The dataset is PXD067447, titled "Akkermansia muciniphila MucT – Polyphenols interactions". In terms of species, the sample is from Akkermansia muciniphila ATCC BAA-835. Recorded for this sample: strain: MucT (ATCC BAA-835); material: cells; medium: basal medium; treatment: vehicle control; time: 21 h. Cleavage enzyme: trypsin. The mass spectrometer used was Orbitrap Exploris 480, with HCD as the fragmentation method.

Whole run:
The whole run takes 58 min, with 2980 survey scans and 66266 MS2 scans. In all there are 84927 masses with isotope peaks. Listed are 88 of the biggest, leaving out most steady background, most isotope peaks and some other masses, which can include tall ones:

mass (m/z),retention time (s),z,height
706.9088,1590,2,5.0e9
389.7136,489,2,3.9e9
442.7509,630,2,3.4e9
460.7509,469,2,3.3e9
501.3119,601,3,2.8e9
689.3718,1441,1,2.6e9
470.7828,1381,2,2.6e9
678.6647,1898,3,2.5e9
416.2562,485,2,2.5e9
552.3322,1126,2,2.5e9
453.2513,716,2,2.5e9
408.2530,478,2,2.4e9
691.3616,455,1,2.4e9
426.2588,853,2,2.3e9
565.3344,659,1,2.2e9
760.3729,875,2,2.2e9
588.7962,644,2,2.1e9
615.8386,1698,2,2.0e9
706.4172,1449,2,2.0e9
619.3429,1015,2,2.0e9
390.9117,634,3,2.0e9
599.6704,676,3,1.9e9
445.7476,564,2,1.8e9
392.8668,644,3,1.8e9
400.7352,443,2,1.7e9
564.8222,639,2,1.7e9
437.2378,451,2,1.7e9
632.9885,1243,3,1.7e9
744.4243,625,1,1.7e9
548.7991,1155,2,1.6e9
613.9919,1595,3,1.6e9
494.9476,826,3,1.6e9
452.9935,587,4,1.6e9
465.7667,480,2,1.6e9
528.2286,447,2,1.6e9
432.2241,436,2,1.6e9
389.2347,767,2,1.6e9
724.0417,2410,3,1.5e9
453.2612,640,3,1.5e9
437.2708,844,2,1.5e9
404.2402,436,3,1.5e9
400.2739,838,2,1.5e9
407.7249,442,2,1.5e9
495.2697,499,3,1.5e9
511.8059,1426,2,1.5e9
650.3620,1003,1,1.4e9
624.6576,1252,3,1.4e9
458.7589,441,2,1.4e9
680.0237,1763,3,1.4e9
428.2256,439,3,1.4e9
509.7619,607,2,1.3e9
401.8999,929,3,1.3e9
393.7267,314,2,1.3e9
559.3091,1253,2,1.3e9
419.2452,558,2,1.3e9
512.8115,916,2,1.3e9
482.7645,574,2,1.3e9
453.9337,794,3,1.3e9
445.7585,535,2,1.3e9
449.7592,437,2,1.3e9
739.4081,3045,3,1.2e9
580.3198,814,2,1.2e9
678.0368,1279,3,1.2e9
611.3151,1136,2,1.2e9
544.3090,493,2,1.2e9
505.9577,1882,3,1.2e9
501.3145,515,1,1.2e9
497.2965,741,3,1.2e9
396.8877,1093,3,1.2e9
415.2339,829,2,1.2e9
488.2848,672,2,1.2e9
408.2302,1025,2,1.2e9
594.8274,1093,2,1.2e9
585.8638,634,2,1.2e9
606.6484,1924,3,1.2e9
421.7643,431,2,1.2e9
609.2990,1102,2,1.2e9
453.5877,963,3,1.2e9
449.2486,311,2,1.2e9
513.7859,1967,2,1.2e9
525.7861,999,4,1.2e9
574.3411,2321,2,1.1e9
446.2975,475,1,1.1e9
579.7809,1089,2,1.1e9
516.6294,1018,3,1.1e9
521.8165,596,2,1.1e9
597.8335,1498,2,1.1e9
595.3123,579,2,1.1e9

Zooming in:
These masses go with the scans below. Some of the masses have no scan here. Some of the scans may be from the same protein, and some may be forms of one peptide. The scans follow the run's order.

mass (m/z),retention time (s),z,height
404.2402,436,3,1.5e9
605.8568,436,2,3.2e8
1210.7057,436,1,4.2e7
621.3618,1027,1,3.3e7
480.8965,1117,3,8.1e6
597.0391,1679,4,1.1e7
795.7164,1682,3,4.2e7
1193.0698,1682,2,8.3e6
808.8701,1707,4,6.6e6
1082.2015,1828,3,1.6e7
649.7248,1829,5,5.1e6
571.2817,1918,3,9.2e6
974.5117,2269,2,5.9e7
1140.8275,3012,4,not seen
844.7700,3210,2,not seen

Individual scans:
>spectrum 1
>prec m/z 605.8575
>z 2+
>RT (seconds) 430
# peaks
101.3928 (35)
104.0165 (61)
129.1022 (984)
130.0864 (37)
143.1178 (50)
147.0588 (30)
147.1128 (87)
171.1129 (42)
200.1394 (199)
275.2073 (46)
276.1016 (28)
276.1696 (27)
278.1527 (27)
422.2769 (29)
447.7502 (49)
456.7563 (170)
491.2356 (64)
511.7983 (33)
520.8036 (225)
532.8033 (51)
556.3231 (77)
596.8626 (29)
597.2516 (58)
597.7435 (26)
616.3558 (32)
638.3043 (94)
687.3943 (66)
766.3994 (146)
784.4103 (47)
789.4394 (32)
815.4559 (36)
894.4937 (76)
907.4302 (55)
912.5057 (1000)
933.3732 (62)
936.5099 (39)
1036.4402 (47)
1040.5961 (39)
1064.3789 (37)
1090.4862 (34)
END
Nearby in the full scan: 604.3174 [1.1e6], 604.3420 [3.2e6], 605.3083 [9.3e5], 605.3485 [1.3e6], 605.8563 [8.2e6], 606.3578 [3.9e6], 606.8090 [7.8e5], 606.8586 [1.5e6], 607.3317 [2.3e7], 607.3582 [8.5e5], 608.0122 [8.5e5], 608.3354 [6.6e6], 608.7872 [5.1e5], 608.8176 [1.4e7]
Fragment matches:
912.5057 y8
129.1022 y1-H2O
520.8036 y9++
200.1394 int AK
456.7563 y8++
638.3043 int PQAGHF
147.1128 y1
556.3231 y10++
687.3943 y6
491.2356 int PQAGH
532.8033 b10++
143.1178 a2
275.2073 y2
171.1129 b2
936.5099 b9
1040.5961 y9
130.0864 y1-NH3
815.4559 y7
789.4394 b8
616.3558 y5
422.2769 y3
276.1696 int FK
Best match: VAKPQAGHFKK
Estimated confidence: near certain, 99%
Protein: Large ribosomal subunit protein uL3 (rplC, B2UMU0)

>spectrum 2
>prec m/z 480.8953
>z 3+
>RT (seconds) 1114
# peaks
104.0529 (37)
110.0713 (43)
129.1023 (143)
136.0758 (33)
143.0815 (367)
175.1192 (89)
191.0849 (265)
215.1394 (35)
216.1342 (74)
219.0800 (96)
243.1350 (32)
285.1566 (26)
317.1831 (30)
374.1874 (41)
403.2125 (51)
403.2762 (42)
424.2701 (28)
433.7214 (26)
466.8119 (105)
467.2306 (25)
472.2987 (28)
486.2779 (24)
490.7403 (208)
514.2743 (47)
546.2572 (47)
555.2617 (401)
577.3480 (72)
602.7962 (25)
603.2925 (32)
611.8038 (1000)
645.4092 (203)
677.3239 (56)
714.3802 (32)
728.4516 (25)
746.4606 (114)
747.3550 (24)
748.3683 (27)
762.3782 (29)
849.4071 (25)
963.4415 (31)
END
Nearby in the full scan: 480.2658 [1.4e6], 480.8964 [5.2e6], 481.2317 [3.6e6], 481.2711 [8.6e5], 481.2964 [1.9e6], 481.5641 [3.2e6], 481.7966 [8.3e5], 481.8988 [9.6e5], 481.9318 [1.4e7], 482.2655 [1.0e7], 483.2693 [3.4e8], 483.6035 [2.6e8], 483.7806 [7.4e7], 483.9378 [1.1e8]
Fragment matches:
611.8038 y10++
555.2617 y9++
191.0849 a2
490.7403 y8++
219.0800 b2
175.1192 y1
677.3239 y11++
403.2125 y3
546.2572 y9-H2O++
104.0529 immonium M
215.1394 int LE-CO
136.0758 immonium Y
243.1350 int LE
603.2925 y10-NH3++
963.4415 y8-NH3
762.3782 y6-NH3
433.7214 y7++
602.7962 y10-H2O++
849.4071 y7-NH3
Best match: SMLENSGYRPMR
Estimated confidence: likely, 65%
Other contenders: AM[Oxidation]LENSGYRPMR [long shot, 30%]
Protein: NlpC/P60 domain-containing protein (Amuc_2135, B2UPR6), if the peptide is right

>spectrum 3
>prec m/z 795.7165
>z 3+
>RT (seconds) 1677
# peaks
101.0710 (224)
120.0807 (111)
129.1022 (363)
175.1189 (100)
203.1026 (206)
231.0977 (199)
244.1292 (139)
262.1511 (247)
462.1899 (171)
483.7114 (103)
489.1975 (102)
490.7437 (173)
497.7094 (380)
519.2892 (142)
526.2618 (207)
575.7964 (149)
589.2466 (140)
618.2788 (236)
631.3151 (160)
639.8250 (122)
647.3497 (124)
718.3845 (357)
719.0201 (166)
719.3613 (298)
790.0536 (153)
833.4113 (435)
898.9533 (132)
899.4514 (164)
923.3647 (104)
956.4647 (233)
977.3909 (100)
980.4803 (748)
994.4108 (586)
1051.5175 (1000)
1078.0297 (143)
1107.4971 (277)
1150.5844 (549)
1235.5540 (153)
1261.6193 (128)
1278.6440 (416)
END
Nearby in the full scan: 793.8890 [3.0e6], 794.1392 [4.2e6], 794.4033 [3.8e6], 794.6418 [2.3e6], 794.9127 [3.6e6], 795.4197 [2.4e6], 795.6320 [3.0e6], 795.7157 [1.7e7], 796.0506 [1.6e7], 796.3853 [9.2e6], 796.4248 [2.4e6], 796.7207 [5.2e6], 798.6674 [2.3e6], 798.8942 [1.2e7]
Fragment matches:
1051.5175 y9
980.4803 y8
994.4108 b9
1150.5844 y10
833.4113 y7
1278.6440 y11
497.7094 b9++
718.3845 y6
719.3613 y19+++ iso1
1107.4971 b10
262.1511 y2
618.2788 b11++
956.4647 y17++
101.0710 immonium Q
526.2618 y9++
203.1026 a2
231.0977 b2
490.7437 y8++
462.1899 b8++
719.0201 y19+++
899.4514 y16++ iso1
631.3151 y11-NH3++
1235.5540 b11
575.7964 y10++
1078.0297 y19++
519.2892 y4
589.2466 b5
244.1292 int DK
898.9533 y16++
1261.6193 y11-NH3
647.3497 y5
639.8250 y11++
120.0807 immonium F
489.1975 b9-NH3++
175.1189 y1
977.3909 b9-NH3
Best match: TEDKDGYNAIQVAFDAQKESR
Estimated confidence: near certain, 99%
Protein: Large ribosomal subunit protein uL3 (rplC, B2UMU0)

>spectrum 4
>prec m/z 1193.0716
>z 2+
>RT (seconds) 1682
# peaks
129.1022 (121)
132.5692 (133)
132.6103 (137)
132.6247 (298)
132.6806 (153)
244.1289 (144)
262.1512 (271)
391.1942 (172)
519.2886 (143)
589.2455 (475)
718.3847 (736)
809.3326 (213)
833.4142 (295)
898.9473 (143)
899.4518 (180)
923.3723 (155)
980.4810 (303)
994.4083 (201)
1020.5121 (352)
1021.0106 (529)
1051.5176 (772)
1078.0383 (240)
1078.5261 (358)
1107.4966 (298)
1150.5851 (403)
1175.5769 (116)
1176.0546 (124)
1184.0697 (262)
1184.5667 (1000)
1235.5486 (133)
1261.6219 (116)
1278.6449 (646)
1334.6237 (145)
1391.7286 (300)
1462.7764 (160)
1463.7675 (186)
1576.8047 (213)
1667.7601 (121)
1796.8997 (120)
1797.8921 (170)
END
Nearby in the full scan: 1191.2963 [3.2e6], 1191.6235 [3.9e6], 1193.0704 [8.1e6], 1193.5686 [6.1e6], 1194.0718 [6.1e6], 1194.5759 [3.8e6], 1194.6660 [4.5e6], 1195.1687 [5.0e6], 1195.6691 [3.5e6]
The same neutral mass as scan 3, at another charge and at about the same time. Recurring here: that scan's y4, y6, y7, y8, y9, y10, y11 and y16++.
Fragment matches:
1184.5667 precursor-NH3++
1051.5176 y9
718.3847 y6
1278.6449 y11
1021.0106 y18++ iso1
589.2455 b5
1150.5851 y10
1020.5121 y18++
980.4810 y8
1391.7286 y12
1107.4966 b10
833.4142 y7
262.1512 y2
1184.0697 precursor-H2O++
809.3326 b7
1576.8047 y14
994.4083 b9
1463.7675 y13 iso1
899.4518 y16++ iso1
391.1942 y3
1797.8921 y16 iso1
1462.7764 y13
923.3723 b8
1334.6237 b12
244.1289 int DK
519.2886 y4
898.9473 y16++
1235.5486 b11
1667.7601 b15
1796.8997 y16
1261.6219 y11-NH3
Best match: TEDKDGYNAIQVAFDAQKESR
Estimated confidence: near certain, 99%
Protein: Large ribosomal subunit protein uL3 (rplC, B2UMU0)

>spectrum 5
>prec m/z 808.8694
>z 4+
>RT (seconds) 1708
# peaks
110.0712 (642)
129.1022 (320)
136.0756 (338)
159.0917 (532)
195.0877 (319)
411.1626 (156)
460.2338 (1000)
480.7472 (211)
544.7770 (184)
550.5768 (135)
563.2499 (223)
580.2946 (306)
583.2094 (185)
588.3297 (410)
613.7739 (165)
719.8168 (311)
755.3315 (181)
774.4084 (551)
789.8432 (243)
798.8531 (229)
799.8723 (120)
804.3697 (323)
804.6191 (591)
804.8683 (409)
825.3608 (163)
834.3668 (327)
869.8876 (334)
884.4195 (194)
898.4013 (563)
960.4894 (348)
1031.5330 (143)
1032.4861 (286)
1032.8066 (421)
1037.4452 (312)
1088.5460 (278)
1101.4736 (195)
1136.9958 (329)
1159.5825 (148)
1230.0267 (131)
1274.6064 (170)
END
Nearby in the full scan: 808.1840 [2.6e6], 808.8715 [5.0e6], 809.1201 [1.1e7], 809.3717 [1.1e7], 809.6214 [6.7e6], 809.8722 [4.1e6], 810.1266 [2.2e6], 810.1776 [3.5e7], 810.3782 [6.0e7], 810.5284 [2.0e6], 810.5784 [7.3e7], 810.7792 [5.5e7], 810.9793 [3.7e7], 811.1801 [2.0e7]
Fragment matches:
460.2338 y4
110.0712 immonium H
804.6191 precursor-NH3++++
898.4013 b19++
774.4084 y6
159.0917 immonium W
588.3297 y5
804.8683 precursor-NH3++++ iso1
960.4894 y7
136.0756 immonium Y
869.8876 b18++
1136.9958 b24++
834.3668 b17++
804.3697 precursor-H2O++++
195.0877 b2
1037.4452 b21++
719.8168 b14++
580.2946 y10++
1088.5460 y9
789.8432 b16-H2O++
798.8531 b16++
563.2499 b11++
480.7472 y7++
1101.4736 b23++
583.2094 b6
544.7770 y9++
755.3315 b15++
1274.6064 y11
613.7739 b12++
825.3608 b17-H2O++
411.1626 b4
1159.5825 y10
1031.5330 y8
1230.0267 b25++
Best match: HGTDGDGIRTDTPDASAAGYDAGAWWKPGMR
Estimated confidence: near certain, 99%
Protein: NlpC/P60 domain-containing protein (Amuc_2135, B2UPR6)

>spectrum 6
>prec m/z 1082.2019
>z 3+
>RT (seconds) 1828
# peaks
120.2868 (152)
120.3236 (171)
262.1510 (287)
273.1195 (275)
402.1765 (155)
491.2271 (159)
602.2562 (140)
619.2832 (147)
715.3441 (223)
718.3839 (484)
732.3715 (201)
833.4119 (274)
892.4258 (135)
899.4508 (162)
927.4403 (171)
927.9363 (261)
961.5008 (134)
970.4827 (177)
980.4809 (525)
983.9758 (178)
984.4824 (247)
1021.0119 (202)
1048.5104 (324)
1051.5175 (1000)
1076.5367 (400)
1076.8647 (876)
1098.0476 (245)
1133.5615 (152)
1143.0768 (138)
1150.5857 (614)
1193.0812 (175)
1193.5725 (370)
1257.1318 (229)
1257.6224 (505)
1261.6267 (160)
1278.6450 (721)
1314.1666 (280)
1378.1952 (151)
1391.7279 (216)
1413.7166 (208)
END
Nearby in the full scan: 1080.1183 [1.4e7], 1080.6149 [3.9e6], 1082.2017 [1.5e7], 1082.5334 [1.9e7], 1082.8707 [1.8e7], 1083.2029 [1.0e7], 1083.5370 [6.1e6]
Against scan 4, this peptide measures about 859.46 Da heavier. Recurring here: that scan's y2, y6, y7, y8, y9, y10, y11 and y12.
Fragment matches:
1051.5175 y9
1278.6450 y11
1150.5857 y10
980.4809 y8
718.3839 y6
1193.5725 y21++ iso1
262.1510 y2
273.1195 b3
833.4119 y7
927.9363 b17++ iso1
984.4824 b18++ iso1
715.3441 b7-NH3
1391.7279 y12
732.3715 b7
983.9758 b18++
1193.0812 y21++
927.4403 b17++
1261.6267 y11-NH3
491.2271 b5
402.1765 b4-H2O
1133.5615 y10-NH3
619.2832 b6
602.2562 b6-NH3
Best match: GNTFAQIKTEDKDGYNAIQVAFDAQKESR
Estimated confidence: near certain, 99%
Protein: Large ribosomal subunit protein uL3 (rplC, B2UMU0)

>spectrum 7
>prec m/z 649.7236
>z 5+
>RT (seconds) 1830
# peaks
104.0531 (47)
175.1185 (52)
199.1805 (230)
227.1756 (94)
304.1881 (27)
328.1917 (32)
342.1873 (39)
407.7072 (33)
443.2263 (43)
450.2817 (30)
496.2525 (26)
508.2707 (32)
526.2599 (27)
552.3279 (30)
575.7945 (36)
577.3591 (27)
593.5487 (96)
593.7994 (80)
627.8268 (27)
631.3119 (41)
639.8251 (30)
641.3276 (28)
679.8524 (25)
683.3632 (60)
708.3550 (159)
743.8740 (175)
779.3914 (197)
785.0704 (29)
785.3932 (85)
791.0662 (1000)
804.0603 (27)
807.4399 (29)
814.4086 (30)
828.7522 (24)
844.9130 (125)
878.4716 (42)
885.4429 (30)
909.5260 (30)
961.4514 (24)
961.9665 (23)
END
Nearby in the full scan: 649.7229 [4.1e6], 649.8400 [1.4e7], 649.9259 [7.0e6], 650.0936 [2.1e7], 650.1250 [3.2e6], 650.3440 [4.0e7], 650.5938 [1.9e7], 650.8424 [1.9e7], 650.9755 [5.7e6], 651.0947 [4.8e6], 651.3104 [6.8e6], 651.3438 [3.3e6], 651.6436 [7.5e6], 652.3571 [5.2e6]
Relative to scan 3, the neutral mass is about 859.45 Da heavier. Shared peaks include scan 3's y1, y9++, y10++ and y11++.
Fragment matches:
175.1185 y1
631.3119 y11-NH3++
575.7945 y10++
639.8251 y11++
526.2599 y9++
Best match: GNTFAQIKTEDKDGYNAIQVAFDAQKESR
Estimated confidence: toss-up, 60%
Other contenders: something else [toss-up, 40%]
Protein: Large ribosomal subunit protein uL3 (rplC, B2UMU0), if the peptide is right

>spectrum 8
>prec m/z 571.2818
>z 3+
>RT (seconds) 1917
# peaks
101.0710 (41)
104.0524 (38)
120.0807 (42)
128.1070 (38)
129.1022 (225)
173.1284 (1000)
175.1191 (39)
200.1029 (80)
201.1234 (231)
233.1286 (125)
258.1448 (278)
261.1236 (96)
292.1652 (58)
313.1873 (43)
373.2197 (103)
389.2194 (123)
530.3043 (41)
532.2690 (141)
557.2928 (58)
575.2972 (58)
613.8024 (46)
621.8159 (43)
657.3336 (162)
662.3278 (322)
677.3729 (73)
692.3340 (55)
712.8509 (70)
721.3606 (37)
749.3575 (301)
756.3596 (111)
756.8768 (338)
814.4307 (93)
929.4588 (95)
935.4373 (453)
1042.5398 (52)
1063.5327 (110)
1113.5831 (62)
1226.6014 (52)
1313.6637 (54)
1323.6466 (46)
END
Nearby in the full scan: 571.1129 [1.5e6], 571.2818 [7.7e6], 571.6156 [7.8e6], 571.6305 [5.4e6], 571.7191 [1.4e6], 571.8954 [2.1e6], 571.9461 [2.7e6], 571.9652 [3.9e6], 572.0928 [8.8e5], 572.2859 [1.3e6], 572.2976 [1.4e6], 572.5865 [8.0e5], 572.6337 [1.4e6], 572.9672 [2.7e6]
Fragment matches:
173.1284 a2
935.4373 y8
662.3278 y11++
749.3575 y7
258.1448 b3
201.1234 b2
532.2690 y9++
233.1286 int PY-CO
389.2194 int PYK
756.3596 y13++
1063.5327 y9
373.2197 y3
261.1236 int PY
292.1652 int YK
575.2972 int PYKW
692.3340 y6
1226.6014 y10
613.8024 y10++
1323.6466 y11
120.0807 immonium F
175.1191 y1
104.0524 immonium M
Best match: SIGMPYKWGGFDTPR
Estimated confidence: near certain, 99%
Protein: NlpC/P60 domain-containing protein (Amuc_2135, B2UPR6)

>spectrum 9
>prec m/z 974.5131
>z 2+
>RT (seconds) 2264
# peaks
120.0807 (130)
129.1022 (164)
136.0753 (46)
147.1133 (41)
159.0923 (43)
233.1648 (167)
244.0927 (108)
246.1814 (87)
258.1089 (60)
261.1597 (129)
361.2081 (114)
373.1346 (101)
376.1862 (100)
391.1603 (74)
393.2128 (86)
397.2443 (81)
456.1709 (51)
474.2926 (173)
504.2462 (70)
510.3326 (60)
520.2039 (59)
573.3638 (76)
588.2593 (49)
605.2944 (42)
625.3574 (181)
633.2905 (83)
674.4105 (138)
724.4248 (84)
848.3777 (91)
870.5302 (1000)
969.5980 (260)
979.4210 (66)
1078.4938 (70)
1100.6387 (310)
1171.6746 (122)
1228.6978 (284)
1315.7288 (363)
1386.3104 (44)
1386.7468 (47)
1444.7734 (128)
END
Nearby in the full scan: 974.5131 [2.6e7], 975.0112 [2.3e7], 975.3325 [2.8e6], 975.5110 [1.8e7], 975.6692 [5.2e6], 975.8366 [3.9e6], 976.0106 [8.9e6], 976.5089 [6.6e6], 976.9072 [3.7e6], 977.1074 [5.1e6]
Fragment matches:
870.5302 y8
1315.7288 y13
1100.6387 y10
1228.6978 y12
969.5980 y9
625.3574 int PVTVID
474.2926 y4
233.1648 a2
129.1022 y1-H2O
674.4105 y6
120.0807 immonium F
261.1597 b2
1444.7734 y14
1171.6746 y11
361.2081 y3
244.0927 int DQ
373.1346 int DQE
376.1862 b3
848.3777 b8
246.1814 y2
633.2905 b5
397.2443 int VPVT
573.3638 y5
391.1603 int FDQ
1078.4938 b10
504.2462 b4
979.4210 b9
510.3326 int PVTVI
258.1089 int QE
520.2039 int FDQE
605.2944 a5
147.1133 y1
Best match: LFDQESGAMVPVTVIDVK
Estimated confidence: near certain, 99%
Protein: Large ribosomal subunit protein uL3 (rplC, B2UMU0)

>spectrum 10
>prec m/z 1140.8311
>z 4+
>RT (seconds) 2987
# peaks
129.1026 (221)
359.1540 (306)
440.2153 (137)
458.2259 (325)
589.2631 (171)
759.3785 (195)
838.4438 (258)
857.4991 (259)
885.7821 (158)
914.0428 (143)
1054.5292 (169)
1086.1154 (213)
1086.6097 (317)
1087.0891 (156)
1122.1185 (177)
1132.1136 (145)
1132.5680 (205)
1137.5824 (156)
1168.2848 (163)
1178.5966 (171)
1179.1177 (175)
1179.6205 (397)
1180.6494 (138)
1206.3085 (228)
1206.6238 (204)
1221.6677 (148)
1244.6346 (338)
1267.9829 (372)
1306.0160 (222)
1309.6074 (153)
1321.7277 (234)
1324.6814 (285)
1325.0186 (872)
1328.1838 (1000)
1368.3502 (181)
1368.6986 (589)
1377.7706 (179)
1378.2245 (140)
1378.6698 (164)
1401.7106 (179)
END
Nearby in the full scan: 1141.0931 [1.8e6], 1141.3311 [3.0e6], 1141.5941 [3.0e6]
Fragment matches: none made
Best match: not identified

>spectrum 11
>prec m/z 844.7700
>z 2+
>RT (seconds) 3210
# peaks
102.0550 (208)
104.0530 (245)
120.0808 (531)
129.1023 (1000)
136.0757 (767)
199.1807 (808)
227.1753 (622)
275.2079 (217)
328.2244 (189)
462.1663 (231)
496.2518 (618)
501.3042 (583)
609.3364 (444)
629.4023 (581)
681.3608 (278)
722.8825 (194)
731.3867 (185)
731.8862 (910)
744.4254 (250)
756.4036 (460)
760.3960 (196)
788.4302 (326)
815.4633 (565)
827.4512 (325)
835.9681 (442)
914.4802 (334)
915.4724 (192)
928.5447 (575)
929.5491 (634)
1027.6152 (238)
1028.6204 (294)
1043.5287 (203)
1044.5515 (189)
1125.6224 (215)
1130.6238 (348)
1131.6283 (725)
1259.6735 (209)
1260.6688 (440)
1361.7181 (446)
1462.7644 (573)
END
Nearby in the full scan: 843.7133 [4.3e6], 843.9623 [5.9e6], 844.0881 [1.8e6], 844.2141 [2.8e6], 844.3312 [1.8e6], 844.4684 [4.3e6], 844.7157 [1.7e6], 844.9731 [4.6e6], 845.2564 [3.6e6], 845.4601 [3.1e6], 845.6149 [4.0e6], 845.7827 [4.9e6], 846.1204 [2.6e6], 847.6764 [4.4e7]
Fragment matches: none made
Best match: unknown

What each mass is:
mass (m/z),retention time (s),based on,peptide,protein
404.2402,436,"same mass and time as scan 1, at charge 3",VAKPQAGHFKK,rplC
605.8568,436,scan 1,VAKPQAGHFKK,rplC
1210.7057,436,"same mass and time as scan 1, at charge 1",VAKPQAGHFKK,rplC
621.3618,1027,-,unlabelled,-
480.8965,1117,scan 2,SMLENSGYRPMR (uncertain),"NlpC/P60 domain-containing protein (B2UPR6), if the peptide is right"
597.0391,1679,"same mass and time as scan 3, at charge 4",TEDKDGYNAIQVAFDAQKESR,rplC
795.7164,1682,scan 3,TEDKDGYNAIQVAFDAQKESR,rplC
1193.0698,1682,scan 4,TEDKDGYNAIQVAFDAQKESR,rplC
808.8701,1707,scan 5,HGTDGDGIRTDTPDASAAGYDAGAWWKPGMR,NlpC/P60 domain-containing protein (B2UPR6)
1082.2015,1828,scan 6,GNTFAQIKTEDKDGYNAIQVAFDAQKESR,rplC
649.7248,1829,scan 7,GNTFAQIKTEDKDGYNAIQVAFDAQKESR (uncertain),"rplC, if the peptide is right"
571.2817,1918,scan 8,SIGMPYKWGGFDTPR,NlpC/P60 domain-containing protein (B2UPR6)
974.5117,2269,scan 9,LFDQESGAMVPVTVIDVK,rplC
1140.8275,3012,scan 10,unlabelled,-
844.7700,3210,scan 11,unlabelled,-

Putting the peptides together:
- Scans 1, 3, 4, 6 and 9: 4 peptides of Large ribosomal subunit protein uL3 (rplC, B2UMU0). These scans cover residues 15-72 of its 211 residues. Scan 7 may belong here too.
- Scans 5 and 8: 2 peptides of NlpC/P60 domain-containing protein (Amuc_2135, B2UPR6). These scans cover residues 57-102 of its 243 residues. Scan 2 may belong here too.